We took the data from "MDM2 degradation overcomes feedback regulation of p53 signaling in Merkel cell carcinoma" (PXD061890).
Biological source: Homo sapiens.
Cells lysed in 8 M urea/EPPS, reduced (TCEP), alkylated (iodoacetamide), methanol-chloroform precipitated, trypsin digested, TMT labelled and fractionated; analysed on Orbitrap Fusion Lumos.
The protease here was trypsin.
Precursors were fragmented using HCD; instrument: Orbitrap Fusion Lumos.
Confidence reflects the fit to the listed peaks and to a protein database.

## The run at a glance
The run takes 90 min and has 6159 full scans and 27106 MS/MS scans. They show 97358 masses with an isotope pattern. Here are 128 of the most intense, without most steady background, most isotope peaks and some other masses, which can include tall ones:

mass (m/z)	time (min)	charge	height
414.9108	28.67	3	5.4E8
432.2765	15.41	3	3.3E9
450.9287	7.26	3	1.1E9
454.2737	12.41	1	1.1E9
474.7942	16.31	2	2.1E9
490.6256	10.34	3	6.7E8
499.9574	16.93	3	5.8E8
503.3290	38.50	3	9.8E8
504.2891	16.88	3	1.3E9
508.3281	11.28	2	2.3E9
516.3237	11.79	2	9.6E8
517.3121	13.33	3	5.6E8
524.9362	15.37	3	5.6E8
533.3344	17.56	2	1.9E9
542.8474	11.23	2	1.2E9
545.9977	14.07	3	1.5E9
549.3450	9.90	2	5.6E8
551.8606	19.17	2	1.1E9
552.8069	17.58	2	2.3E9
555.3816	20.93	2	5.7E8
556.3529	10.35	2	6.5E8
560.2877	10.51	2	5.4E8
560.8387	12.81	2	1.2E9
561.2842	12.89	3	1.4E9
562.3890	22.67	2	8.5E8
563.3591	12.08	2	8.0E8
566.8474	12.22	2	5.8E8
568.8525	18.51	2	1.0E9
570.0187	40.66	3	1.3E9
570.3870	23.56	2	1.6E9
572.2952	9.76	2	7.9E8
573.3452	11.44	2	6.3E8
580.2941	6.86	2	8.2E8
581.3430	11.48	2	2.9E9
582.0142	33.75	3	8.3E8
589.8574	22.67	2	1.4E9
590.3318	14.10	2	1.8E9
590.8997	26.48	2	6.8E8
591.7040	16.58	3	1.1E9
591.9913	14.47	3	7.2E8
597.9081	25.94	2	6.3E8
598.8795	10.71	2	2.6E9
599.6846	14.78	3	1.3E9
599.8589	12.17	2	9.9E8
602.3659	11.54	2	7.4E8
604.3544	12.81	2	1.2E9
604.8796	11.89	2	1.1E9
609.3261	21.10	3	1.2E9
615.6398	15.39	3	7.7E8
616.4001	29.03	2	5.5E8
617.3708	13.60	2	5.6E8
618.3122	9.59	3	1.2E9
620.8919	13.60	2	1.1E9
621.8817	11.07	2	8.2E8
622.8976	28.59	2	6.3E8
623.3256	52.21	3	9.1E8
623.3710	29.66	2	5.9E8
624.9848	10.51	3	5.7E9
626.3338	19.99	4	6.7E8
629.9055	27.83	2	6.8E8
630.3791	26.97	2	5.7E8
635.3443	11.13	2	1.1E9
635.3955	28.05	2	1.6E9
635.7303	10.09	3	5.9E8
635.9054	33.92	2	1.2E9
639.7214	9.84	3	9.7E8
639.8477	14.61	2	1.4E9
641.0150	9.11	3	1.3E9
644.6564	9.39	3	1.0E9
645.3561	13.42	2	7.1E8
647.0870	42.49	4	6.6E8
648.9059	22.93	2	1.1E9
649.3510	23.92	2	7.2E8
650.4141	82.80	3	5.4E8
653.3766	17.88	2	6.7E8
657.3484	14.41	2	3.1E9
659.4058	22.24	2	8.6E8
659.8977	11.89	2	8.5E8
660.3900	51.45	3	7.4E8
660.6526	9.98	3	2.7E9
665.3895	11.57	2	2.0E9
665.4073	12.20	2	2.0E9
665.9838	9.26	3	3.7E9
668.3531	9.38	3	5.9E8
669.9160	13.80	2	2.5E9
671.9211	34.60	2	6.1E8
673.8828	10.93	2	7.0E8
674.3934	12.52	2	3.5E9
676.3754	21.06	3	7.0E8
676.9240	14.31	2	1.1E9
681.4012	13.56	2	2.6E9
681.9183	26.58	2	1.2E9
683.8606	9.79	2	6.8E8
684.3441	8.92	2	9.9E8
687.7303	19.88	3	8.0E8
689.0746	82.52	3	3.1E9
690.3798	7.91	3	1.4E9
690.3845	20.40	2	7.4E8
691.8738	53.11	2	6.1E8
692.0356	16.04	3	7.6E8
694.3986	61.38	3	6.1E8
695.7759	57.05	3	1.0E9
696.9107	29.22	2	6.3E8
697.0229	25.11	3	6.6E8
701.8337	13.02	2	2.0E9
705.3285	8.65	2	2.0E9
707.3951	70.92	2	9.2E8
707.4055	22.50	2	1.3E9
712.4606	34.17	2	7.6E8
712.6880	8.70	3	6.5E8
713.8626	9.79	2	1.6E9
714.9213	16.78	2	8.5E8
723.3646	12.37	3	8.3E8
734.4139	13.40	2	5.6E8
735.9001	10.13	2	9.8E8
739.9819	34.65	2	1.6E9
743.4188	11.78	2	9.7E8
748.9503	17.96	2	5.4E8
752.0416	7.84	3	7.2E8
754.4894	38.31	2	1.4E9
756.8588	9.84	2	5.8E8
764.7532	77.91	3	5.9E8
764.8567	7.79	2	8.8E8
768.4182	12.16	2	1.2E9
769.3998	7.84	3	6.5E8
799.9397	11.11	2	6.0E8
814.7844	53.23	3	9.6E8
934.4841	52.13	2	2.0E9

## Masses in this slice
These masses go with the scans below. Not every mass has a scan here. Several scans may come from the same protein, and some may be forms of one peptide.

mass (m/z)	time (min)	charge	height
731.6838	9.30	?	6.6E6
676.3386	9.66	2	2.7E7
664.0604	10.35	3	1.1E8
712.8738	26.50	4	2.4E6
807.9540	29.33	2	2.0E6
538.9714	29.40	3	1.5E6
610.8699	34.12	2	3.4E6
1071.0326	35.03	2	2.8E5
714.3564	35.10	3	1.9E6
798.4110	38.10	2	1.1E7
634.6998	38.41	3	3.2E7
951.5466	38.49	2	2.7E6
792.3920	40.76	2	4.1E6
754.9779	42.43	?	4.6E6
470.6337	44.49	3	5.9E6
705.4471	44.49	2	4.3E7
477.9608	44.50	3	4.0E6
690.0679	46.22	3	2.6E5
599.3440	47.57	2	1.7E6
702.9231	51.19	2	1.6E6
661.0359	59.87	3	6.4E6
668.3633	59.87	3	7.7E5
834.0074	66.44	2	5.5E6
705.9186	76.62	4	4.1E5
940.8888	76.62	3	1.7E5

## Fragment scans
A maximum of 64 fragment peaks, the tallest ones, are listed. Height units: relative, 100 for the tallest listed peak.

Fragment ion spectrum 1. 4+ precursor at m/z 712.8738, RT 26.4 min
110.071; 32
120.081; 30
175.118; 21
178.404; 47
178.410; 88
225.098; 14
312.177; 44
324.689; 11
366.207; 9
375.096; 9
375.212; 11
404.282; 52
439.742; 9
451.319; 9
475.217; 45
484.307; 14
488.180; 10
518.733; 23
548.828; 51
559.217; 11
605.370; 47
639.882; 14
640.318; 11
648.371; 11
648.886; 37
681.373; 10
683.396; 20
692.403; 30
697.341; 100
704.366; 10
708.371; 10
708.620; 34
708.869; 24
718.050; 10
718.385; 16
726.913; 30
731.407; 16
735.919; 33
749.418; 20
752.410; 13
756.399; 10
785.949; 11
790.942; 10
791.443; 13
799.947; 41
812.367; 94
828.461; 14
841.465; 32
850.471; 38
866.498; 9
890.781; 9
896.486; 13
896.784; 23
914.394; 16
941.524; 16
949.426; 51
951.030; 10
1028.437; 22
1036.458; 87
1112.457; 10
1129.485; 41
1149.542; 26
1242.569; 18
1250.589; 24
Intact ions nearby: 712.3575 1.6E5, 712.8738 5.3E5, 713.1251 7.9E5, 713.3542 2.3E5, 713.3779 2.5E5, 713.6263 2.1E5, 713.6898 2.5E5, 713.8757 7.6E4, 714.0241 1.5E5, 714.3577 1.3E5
Top candidate: [TMTpro]-K[TMTpro]TEELSSSQTLSHDGGFFNR
Confidence in the match: firm, 99%
Annotated peaks:
- y1, 175.118
- y5, 640.318
- y6, 697.341
- y7, 812.367
- y8, 949.426
- y8^2, 475.217
- y9, 1036.458
- y9^2, 518.733
- y10, 1149.542
- y11, 1250.589
- b3^2, 484.307
- b4^2, 548.828
- b5^2, 605.370
- b6^2, 648.886
- b7^2, 692.403
- b8^2, 735.919
- b9^2, 799.947
- b10^2, 850.471
- b14^3, 718.050
- b6-18^2, 639.882
- b7-18^2, 683.396
- b8-18^2, 726.913
- b9-18^2, 790.942
- b10-18^2, 841.465
- b12-18^2, 941.524
- precursor-18^4, 708.371
- precursor-17^4, 708.620
- int SH, 225.098
- Imm-H, 110.071
- Imm-F, 120.081
- precursor-17^4 M+1, 708.869
- b14^3 M+1, 718.385
- b9-18^2 M+1, 791.443

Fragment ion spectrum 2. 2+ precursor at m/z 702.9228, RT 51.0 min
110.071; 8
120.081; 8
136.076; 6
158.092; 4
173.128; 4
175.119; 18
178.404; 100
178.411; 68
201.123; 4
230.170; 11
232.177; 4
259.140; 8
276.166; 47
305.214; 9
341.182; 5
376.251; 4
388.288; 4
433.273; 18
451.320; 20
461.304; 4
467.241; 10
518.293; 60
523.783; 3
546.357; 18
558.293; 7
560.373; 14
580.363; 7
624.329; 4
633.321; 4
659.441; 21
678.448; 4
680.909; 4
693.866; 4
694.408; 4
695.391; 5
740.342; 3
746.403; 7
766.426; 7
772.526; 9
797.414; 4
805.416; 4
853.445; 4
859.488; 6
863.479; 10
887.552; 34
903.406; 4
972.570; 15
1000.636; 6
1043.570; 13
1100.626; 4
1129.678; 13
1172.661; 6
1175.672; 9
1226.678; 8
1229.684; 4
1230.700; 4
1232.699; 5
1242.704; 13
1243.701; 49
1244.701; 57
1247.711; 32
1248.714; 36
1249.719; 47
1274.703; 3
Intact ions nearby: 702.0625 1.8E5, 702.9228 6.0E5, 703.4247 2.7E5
Top candidate: [TMTpro]-QLIIDLETR
Confidence in the match: firm, 99%
Annotated peaks:
- y1, 175.119
- y2, 276.166
- y4, 518.293
- y5, 633.321
- y6, 746.403
- y7, 859.488
- y8, 972.570
- b1, 433.273
- b2, 546.357
- b3, 659.441
- b4, 772.526
- b5, 887.552
- b6, 1000.636
- b7, 1129.678
- y1-17, 158.092
- y2-17, 259.140
- precursor-17^2, 694.408
- tag ion, 305.214

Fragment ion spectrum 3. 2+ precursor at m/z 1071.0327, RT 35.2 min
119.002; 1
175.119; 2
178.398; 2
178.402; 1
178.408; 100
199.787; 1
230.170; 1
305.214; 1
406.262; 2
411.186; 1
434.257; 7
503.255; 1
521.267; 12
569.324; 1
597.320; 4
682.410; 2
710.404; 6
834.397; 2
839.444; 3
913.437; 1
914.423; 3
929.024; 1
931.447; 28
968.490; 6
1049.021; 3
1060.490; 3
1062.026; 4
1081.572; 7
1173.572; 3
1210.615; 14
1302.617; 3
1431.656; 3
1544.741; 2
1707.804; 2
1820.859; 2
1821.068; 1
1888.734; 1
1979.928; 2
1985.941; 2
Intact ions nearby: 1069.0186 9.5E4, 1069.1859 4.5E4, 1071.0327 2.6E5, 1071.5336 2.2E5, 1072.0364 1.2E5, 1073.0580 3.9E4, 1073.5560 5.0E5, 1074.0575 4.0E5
Top candidate: [TMTpro]-EYIEELEPPTDSSTAR
Confidence in the match: firm, 99%
Annotated peaks:
- y1, 175.119
- y5, 521.267
- y8, 834.397
- y9, 931.447
- y10, 1060.490
- y11, 1173.572
- y12, 1302.617
- y13, 1431.656
- y14, 1544.741
- b1, 434.257
- b2, 597.320
- b3, 710.404
- b4, 839.444
- b5, 968.490
- b6, 1081.572
- b7, 1210.615
- y5-18, 503.255
- y9-18, 913.437
- y9-17, 914.423
- a1, 406.262
- a2, 569.324
- a3, 682.410
- precursor-18^2, 1062.026
- int PPTD, 411.186
- tag ion, 305.214

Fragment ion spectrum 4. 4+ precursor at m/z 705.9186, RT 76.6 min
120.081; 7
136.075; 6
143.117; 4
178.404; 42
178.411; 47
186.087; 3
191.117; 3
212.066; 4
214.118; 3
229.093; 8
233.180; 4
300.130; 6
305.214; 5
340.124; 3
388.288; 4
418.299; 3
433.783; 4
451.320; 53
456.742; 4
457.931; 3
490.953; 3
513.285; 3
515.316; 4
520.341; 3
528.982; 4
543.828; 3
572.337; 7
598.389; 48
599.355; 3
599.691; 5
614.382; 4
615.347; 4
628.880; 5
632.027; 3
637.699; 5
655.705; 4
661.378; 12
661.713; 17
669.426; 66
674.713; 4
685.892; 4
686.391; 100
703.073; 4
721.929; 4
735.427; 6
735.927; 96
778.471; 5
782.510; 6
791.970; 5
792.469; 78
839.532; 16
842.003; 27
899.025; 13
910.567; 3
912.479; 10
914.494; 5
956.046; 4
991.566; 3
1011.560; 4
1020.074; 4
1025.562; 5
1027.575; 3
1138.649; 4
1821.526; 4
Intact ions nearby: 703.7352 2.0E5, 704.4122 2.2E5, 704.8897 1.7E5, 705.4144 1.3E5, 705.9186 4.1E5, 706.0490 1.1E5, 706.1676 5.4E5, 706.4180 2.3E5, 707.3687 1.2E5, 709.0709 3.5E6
Top candidate: [TMTpro]-K[TMTpro]EYGGLDVLVNNAGIAFK[TMTpro]
Confidence in the match: firm, 99%
Annotated peaks:
- y1, 451.320
- y2, 598.389
- y3, 669.426
- y4, 782.510
- y5, 839.532
- y6, 910.567
- y8, 1138.649
- b2^2, 433.783
- b3^2, 515.316
- b4^2, 543.828
- b5^2, 572.337
- b6^2, 628.880
- b7^2, 686.391
- b8^2, 735.927
- b9^2, 792.469
- b10^2, 842.003
- b11^2, 899.025
- b12^2, 956.046
- b13^2, 991.566
- b14^2, 1020.074
- b14-17^2, 1011.560
- int NA, 186.087
- int VN, 214.118
- int NN, 229.093
- int NNA, 300.130
- Imm-F, 120.081
- Imm-Y, 136.075
- tag ion, 305.214

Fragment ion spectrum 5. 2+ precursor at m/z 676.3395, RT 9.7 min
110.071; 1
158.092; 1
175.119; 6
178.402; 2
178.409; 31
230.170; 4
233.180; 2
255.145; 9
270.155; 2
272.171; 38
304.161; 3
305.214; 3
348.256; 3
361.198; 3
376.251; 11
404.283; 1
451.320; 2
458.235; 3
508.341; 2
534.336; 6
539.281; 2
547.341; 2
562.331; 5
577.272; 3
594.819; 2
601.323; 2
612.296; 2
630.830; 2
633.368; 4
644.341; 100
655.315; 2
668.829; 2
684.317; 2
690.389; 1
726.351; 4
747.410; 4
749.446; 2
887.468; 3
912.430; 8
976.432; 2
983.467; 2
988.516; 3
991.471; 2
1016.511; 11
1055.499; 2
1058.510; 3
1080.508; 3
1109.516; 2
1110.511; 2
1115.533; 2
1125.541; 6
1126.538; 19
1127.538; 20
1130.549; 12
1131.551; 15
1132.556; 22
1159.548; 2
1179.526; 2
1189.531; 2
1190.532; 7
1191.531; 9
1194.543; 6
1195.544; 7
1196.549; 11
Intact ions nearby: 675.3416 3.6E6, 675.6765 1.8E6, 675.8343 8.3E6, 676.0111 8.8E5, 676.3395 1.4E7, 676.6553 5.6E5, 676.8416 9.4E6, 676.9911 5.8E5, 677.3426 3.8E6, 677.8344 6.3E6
Top candidate: [TMTpro]-AWAGGM[Oxidation]GEPR
Confidence in the match: firm, 99%
Annotated peaks:
- y1, 175.119
- y2, 272.171
- y4, 458.235
- y9, 976.432
- b1, 376.251
- b2, 562.331
- b3, 633.368
- b4, 690.389
- b5, 747.410
- b8, 1080.508
- y1-17, 158.092
- y2-17, 255.145
- y7-64, 655.315
- y8-64, 726.351
- y9-64, 912.430
- b7-64, 887.468
- b8-64, 1016.511
- b9-18, 1159.548
- a1, 348.256
- a2, 534.336
- precursor-64^2, 644.341
- tag ion, 305.214

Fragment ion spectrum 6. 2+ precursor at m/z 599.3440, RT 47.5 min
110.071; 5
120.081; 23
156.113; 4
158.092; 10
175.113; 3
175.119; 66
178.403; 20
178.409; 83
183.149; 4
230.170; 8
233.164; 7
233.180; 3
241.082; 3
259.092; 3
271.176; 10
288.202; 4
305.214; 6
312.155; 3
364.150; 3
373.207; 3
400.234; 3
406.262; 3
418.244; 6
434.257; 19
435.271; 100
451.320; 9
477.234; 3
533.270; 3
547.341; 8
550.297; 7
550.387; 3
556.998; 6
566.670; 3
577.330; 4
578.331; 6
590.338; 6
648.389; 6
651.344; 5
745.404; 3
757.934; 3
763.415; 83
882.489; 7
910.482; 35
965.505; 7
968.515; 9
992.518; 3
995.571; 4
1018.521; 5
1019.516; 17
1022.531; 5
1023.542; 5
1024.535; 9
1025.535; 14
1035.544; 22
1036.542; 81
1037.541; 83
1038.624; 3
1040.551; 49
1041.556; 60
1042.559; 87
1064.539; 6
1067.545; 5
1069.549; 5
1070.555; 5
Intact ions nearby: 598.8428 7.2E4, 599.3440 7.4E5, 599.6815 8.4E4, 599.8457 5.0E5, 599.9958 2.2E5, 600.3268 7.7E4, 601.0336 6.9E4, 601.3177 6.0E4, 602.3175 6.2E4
Top candidate: [TMTpro]-ELTDFLR
Confidence in the match: firm, 98%
Annotated peaks:
- y1, 175.119
- y2, 288.202
- y3, 435.271
- y4, 550.297
- y5, 651.344
- b1, 434.257
- b2, 547.341
- b3, 648.389
- b4, 763.415
- b5, 910.482
- y1-17, 158.092
- y2-17, 271.176
- y3-17, 418.244
- y4-17, 533.270
- b4-18, 745.404
- a1, 406.262
- a5, 882.489
- precursor-18^2, 590.338
- int TDF, 364.150
- int LTDF, 477.234
- Imm-F, 120.081
- tag ion, 305.214

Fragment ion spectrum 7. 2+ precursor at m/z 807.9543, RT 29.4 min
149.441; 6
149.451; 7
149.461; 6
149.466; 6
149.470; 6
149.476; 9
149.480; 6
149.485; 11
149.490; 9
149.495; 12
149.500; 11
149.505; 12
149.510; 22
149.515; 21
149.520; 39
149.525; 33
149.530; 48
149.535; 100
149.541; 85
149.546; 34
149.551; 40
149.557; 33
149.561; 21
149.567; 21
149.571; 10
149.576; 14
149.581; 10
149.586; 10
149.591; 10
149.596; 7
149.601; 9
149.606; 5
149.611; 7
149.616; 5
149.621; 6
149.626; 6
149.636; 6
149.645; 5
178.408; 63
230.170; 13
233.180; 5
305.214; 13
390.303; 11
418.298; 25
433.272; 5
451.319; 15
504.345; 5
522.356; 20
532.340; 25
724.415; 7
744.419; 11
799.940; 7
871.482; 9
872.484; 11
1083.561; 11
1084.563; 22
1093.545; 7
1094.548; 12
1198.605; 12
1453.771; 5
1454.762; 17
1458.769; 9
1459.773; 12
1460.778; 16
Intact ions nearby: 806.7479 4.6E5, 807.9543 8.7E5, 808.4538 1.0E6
Top candidate: [TMTpro]-LNPDFSDAK[TMTpro]
Confidence in the match: good, 90%
Annotated peaks:
- y1, 451.319
- y2, 522.356
- y4, 724.415
- y5, 871.482
- y7, 1083.561
- b1, 418.298
- b2, 532.340
- b4, 744.419
- b7, 1093.545
- a1, 390.303
- a2, 504.345
- tag ion, 305.214

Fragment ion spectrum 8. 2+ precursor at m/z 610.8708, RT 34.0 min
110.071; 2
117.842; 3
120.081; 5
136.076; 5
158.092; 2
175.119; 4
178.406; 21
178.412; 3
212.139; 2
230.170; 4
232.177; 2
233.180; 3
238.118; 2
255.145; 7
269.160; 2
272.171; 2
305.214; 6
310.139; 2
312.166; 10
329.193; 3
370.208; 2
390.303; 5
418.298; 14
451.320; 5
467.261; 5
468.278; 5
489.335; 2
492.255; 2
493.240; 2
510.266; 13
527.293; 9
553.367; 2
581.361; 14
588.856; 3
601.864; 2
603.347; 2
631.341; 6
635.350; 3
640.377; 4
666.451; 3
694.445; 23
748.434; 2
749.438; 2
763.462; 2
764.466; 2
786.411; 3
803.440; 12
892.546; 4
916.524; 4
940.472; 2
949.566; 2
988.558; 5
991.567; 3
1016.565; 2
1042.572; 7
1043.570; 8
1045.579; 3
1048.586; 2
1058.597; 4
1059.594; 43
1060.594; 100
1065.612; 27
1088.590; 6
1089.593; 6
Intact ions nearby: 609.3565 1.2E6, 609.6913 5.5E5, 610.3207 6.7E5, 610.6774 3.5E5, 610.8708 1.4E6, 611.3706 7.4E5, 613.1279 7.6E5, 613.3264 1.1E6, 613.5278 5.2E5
Top candidate: [TMTpro]-LYLPTGPR
Confidence in the match: firm, 99%
Annotated peaks:
- y1, 175.119
- y2, 272.171
- y3, 329.193
- y5, 527.293
- y6, 640.377
- y7, 803.440
- b1, 418.298
- b2, 581.361
- b3, 694.445
- b5, 892.546
- b6, 949.566
- y1-17, 158.092
- y2-17, 255.145
- y3-17, 312.166
- y5-17, 510.266
- y7-17, 786.411
- a1, 390.303
- a2, 553.367
- a3, 666.451
- precursor-18^2, 601.864
- Imm-Y, 136.076
- tag ion, 305.214

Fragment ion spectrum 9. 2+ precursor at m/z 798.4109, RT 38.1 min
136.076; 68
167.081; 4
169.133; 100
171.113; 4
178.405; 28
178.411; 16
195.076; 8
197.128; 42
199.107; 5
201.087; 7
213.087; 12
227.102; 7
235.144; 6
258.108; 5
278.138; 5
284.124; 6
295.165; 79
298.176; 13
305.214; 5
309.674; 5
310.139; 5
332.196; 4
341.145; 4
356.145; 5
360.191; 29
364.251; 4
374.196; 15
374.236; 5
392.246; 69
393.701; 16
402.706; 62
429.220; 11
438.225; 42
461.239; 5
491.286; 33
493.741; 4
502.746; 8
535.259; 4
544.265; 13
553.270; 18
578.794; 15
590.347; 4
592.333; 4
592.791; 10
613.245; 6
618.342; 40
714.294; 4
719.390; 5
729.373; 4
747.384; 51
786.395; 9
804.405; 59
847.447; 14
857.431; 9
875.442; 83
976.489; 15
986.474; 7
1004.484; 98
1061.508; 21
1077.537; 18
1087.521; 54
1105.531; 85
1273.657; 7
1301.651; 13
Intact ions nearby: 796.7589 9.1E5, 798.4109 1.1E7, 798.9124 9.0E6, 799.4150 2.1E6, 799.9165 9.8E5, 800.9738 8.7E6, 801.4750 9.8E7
Top candidate: [TMTpro]-SPEEGAETPVYL
Confidence in the match: firm, 99%
Annotated peaks:
- y2, 295.165
- y4, 491.286
- y5, 592.333
- b1, 392.246
- b3, 618.342
- b4, 747.384
- b5, 804.405
- b6, 875.442
- b7, 1004.484
- b8, 1105.531
- b10, 1301.651
- b4-18, 729.373
- b5-18, 786.395
- b6-18, 857.431
- b7-18, 986.474
- b8-18, 1087.521
- a1, 364.251
- a3, 590.347
- a4, 719.390
- a6, 847.447
- a7, 976.489
- a8, 1077.537
- a10, 1273.657
- int PV-28, 169.133
- int TP-28, 171.113
- int PV, 197.128
- int TP, 199.107
- int AE, 201.087
- int PE, 227.102
- int EGA, 258.108
- int TPV, 298.176
- int PEE, 356.145
- int PVY, 360.191
- int TPVY, 461.239
- int PEEGAE, 613.245
- Imm-Y, 136.076
- tag ion, 305.214

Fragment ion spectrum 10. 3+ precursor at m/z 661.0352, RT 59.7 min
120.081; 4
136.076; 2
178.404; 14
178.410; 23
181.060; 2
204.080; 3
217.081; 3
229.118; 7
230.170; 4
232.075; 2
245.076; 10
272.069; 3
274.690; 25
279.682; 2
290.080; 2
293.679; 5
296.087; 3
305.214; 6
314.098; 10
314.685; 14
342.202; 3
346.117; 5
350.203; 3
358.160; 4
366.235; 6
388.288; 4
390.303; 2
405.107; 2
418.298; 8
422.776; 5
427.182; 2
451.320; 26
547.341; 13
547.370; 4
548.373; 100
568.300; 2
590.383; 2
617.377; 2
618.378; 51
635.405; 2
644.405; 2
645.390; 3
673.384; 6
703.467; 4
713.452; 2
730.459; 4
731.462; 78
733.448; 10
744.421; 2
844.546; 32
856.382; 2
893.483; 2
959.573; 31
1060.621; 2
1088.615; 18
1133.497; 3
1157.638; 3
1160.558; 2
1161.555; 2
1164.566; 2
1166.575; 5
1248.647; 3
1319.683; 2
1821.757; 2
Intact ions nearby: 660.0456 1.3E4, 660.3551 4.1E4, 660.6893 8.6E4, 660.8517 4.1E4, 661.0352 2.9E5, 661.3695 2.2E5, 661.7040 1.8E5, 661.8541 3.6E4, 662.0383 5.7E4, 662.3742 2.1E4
Top candidate: [TMTpro]-LEALLDEC[Carbamidomethyl]ANPK[TMTpro]
Confidence in the match: firm, 99%
Annotated peaks:
- y1, 451.320
- y2, 548.373
- y2^2, 274.690
- y4, 733.448
- y5, 893.483
- b1, 418.298
- b2, 547.341
- b3, 618.378
- b4, 731.462
- b5, 844.546
- b6, 959.573
- b7, 1088.615
- b8, 1248.647
- b9, 1319.683
- y3-18, 644.405
- y3-17, 645.390
- b4-18, 713.452
- a1, 390.303
- a3, 590.383
- a4, 703.467
- a7, 1060.621
- int C[Carbamidomethyl]A-28, 204.080
- int DE-28, 217.081
- int LD, 229.118
- int C[Carbamidomethyl]A, 232.075
- int DE, 245.076
- int EC[Carbamidomethyl]-18, 272.069
- int EC[Carbamidomethyl], 290.080
- int LLD, 342.202
- int C[Carbamidomethyl]AN, 346.117
- int LDE, 358.160
- int DEC[Carbamidomethyl], 405.107
- tag ion, 305.214

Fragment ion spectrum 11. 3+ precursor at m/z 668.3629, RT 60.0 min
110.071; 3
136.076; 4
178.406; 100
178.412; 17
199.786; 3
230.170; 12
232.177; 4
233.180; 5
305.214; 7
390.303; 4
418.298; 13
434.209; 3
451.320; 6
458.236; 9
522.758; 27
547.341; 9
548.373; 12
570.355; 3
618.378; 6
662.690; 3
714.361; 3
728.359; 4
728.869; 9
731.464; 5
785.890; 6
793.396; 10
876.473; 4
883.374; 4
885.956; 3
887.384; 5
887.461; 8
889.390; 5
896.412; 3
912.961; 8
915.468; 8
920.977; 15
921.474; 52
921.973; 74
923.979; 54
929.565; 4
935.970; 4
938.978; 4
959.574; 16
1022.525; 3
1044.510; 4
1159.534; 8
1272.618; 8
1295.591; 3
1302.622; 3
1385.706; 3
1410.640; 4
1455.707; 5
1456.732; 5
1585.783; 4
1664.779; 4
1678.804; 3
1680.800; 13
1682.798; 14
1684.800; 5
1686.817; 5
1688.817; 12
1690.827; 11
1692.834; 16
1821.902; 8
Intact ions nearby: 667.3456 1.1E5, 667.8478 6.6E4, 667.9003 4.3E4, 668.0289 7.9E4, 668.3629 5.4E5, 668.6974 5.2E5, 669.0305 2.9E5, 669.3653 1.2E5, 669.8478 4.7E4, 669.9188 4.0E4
Top candidate: unassigned

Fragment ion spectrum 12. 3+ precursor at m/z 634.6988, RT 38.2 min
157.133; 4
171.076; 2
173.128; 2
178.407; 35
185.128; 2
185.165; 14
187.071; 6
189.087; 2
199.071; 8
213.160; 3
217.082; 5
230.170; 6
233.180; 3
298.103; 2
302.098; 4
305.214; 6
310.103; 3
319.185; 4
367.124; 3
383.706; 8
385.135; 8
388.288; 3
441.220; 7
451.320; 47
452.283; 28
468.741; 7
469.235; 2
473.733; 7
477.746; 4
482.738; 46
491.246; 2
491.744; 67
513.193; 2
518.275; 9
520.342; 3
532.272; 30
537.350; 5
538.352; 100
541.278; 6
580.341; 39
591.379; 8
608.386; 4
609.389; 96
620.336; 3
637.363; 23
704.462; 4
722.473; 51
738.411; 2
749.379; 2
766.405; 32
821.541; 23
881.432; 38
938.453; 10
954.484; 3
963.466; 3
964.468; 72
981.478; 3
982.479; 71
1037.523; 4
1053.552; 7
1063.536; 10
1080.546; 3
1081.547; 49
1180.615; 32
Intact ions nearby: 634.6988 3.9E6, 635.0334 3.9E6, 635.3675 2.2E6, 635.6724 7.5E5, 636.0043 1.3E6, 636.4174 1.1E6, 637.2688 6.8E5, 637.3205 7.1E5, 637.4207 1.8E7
Top candidate: [TMTpro]-FQGEDTVVIASK[TMTpro]
Confidence in the match: firm, 99%
Annotated peaks:
- y1, 451.320
- y2, 538.352
- y3, 609.389
- y4, 722.473
- y5, 821.541
- b1, 452.283
- b2, 580.341
- b3, 637.363
- b4, 766.405
- b5, 881.432
- b6, 982.479
- b7, 1081.547
- b8, 1180.615
- y2-18, 520.342
- y3-18, 591.379
- y4-18, 704.462
- b3-17, 620.336
- b4-17, 749.379
- b6-18, 964.468
- b7-18, 1063.536
- a4, 738.411
- a6, 954.484
- a7, 1053.552
- int IA-28, 157.133
- int IA, 185.128
- int VI-28, 185.165
- int GE, 187.071
- int DT-28, 189.087
- int DT-18, 199.071
- int VI, 213.160
- int DT, 217.082
- int GED, 302.098
- tag ion, 305.214

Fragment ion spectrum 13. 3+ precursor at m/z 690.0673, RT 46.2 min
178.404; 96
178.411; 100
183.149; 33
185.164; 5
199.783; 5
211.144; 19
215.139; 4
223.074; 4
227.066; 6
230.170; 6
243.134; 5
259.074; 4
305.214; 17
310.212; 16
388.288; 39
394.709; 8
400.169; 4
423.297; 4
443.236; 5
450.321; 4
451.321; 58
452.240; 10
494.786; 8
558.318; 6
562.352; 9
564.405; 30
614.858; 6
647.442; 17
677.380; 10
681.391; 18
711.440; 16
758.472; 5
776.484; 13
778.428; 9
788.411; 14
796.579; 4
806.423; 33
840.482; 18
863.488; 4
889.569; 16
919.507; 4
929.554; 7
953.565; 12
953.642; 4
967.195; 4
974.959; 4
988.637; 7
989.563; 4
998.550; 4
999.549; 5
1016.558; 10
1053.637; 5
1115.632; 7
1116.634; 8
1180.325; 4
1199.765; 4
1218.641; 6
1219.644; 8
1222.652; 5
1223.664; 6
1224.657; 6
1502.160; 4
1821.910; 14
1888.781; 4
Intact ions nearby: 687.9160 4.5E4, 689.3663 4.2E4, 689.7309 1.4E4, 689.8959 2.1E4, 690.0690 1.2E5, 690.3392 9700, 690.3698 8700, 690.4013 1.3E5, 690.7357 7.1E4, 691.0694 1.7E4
Top candidate: EDEK[TMTpro]PLVLEM[Oxidation]LK[TMTpro]
Confidence in the match: firm, 99%
Annotated peaks:
- y1, 451.321
- y2, 564.405
- y3, 711.440
- y4, 840.482
- y5, 953.565
- b4, 806.423
- b5^2, 452.240
- b6, 1016.558
- b7, 1115.632
- b7^2, 558.318
- b8^2, 614.858
- y3-64, 647.442
- y4-64, 776.484
- y5-64, 889.569
- y6-64, 988.637
- b2-18, 227.066
- b4-18, 788.411
- b4-18^2, 394.709
- b5-18^2, 443.236
- b6-18, 998.550
- a4, 778.428
- int PLV, 310.212
- int PLVL, 423.297
- int DEK[TMTpro], 677.380
- tag ion, 305.214
- b6-18 M+1, 999.549
- b7 M+1, 1116.634

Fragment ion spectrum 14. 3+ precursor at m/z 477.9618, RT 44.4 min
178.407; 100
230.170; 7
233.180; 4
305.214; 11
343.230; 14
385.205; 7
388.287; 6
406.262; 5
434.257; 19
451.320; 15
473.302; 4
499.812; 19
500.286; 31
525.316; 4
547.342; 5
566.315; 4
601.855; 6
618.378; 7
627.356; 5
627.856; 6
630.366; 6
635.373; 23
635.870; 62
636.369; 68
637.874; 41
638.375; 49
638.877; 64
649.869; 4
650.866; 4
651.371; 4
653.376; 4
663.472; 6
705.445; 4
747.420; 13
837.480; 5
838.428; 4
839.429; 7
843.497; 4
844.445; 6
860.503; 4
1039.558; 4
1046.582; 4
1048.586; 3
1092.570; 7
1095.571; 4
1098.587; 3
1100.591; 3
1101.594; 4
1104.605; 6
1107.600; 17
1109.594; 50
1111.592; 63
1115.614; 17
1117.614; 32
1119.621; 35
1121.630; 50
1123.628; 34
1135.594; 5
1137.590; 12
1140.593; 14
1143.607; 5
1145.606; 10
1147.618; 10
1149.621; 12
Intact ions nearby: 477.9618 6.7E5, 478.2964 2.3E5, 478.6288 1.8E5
Top candidate: not identified

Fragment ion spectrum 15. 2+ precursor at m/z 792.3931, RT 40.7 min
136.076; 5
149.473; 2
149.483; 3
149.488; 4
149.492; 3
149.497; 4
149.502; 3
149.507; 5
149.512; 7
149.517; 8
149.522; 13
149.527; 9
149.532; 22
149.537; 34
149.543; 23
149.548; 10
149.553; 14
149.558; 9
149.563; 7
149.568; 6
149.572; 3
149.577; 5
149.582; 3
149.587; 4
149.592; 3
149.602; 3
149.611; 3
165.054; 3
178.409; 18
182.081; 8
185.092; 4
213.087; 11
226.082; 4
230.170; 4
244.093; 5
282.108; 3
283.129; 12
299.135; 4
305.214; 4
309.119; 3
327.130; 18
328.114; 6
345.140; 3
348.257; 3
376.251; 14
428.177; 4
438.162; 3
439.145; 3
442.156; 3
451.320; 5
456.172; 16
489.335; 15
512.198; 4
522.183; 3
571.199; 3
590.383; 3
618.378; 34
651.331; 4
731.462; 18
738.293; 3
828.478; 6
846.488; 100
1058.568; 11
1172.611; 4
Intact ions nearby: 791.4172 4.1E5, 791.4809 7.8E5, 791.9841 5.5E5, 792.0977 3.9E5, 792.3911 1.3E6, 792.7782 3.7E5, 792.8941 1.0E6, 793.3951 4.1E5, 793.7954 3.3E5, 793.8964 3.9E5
Top candidate: [TMTpro]-ALELDPDNETY
Confidence in the match: firm, 99%
Annotated peaks:
- y1, 182.081
- y2, 283.129
- y6, 738.293
- b1, 376.251
- b2, 489.335
- b3, 618.378
- b4, 731.462
- b5, 846.488
- b7, 1058.568
- b8, 1172.611
- b5-18, 828.478
- a1, 348.257
- a3, 590.383
- int DP-28, 185.092
- int DP, 213.087
- int NE-18, 226.082
- int NE, 244.093
- int PDN, 327.130
- int DPD, 328.114
- int NET, 345.140
- int DPDN, 442.156
- int PDNE, 456.172
- Imm-Y, 136.076
- tag ion, 305.214

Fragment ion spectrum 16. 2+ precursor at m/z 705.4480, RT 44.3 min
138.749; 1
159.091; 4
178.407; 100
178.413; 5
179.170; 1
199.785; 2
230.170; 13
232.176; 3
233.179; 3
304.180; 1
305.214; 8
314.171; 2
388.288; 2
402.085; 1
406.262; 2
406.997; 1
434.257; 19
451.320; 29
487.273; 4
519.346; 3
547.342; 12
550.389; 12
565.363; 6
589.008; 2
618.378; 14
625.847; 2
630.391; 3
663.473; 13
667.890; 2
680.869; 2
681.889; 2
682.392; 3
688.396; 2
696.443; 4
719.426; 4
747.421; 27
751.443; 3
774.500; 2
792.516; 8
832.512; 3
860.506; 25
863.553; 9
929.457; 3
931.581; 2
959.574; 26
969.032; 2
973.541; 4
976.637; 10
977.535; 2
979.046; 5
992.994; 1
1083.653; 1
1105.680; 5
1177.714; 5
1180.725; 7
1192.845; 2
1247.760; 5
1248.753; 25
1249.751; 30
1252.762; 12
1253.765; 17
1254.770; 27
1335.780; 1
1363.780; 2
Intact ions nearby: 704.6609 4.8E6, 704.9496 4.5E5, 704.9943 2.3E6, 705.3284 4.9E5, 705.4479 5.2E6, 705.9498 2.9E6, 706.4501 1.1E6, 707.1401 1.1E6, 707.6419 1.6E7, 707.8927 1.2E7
Top candidate: [TMTpro]-ELAELVK[TMTpro]
Confidence in the match: firm, 99%
Annotated peaks:
- y1, 451.320
- y2, 550.389
- y3, 663.473
- y4, 792.516
- y5, 863.553
- y6, 976.637
- b1, 434.257
- b2, 547.342
- b3, 618.378
- b4, 747.421
- b5, 860.506
- b6, 959.574
- y4-18, 774.500
- a1, 406.262
- a2, 519.346
- a4, 719.426
- a5, 832.512
- a6, 931.581
- precursor-18^2, 696.443
- int LAE, 314.171
- tag ion, 305.214

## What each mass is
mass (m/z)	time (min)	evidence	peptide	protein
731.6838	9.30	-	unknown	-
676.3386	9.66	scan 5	[TMTpro]-AWAGGM[Oxidation]GEPR	NAT14
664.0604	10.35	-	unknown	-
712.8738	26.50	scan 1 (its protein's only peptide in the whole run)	[TMTpro]-K[TMTpro]TEELSSSQTLSHDGGFFNR	GKAP1 (rests on one peptide)
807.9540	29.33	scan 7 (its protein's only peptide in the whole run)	[TMTpro]-LNPDFSDAK[TMTpro]	PRMT9 (rests on one peptide)
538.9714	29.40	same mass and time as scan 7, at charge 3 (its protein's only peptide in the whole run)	[TMTpro]-LNPDFSDAK[TMTpro]	PRMT9 (rests on one peptide)
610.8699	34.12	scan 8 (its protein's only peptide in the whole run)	[TMTpro]-LYLPTGPR	CDKN1A (rests on one peptide)
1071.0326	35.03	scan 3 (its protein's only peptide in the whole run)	[TMTpro]-EYIEELEPPTDSSTAR	HOOK2 (rests on one peptide)
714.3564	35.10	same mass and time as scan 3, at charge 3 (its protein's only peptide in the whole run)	[TMTpro]-EYIEELEPPTDSSTAR	HOOK2 (rests on one peptide)
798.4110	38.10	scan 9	[TMTpro]-SPEEGAETPVYL	CBR1
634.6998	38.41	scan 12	[TMTpro]-FQGEDTVVIASK[TMTpro]	KIF5B
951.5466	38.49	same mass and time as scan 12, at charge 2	[TMTpro]-FQGEDTVVIASK[TMTpro]	KIF5B
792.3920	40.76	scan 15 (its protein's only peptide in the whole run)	[TMTpro]-ALELDPDNETY	SGTA (rests on one peptide)
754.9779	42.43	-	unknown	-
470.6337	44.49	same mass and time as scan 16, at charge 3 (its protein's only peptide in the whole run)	[TMTpro]-ELAELVK[TMTpro]	KCNT2 (or a close relative) (rests on one peptide)
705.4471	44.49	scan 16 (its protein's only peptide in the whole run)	[TMTpro]-ELAELVK[TMTpro]	KCNT2 (or a close relative) (rests on one peptide)
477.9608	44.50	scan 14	unknown	-
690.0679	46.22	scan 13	EDEK[TMTpro]PLVLEM[Oxidation]LK[TMTpro]	NAT14
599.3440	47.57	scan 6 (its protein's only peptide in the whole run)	[TMTpro]-ELTDFLR	DZIP3 (rests on one peptide)
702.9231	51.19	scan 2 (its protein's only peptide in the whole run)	[TMTpro]-QLIIDLETR	CASP9 (rests on one peptide)
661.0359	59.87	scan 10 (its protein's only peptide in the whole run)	[TMTpro]-LEALLDEC[Carbamidomethyl]ANPK[TMTpro]	DIPK2A (rests on one peptide)
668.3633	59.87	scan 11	unknown	-
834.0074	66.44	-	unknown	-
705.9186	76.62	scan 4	[TMTpro]-K[TMTpro]EYGGLDVLVNNAGIAFK[TMTpro]	CBR1
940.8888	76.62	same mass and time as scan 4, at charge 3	[TMTpro]-K[TMTpro]EYGGLDVLVNNAGIAFK[TMTpro]	CBR1

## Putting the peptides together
- Scans 4 and 9: 2 peptides of Carbonyl reductase [NADPH] 1 (CBR1, P16152). These scans cover residues 79-96 and 243-254 of its 277 residues.
- Scans 5 and 13: 2 peptides of Probable N-acetyltransferase 14 (NAT14, Q8WUY8). These scans cover residues 13-24 and 153-162 of its 206 residues.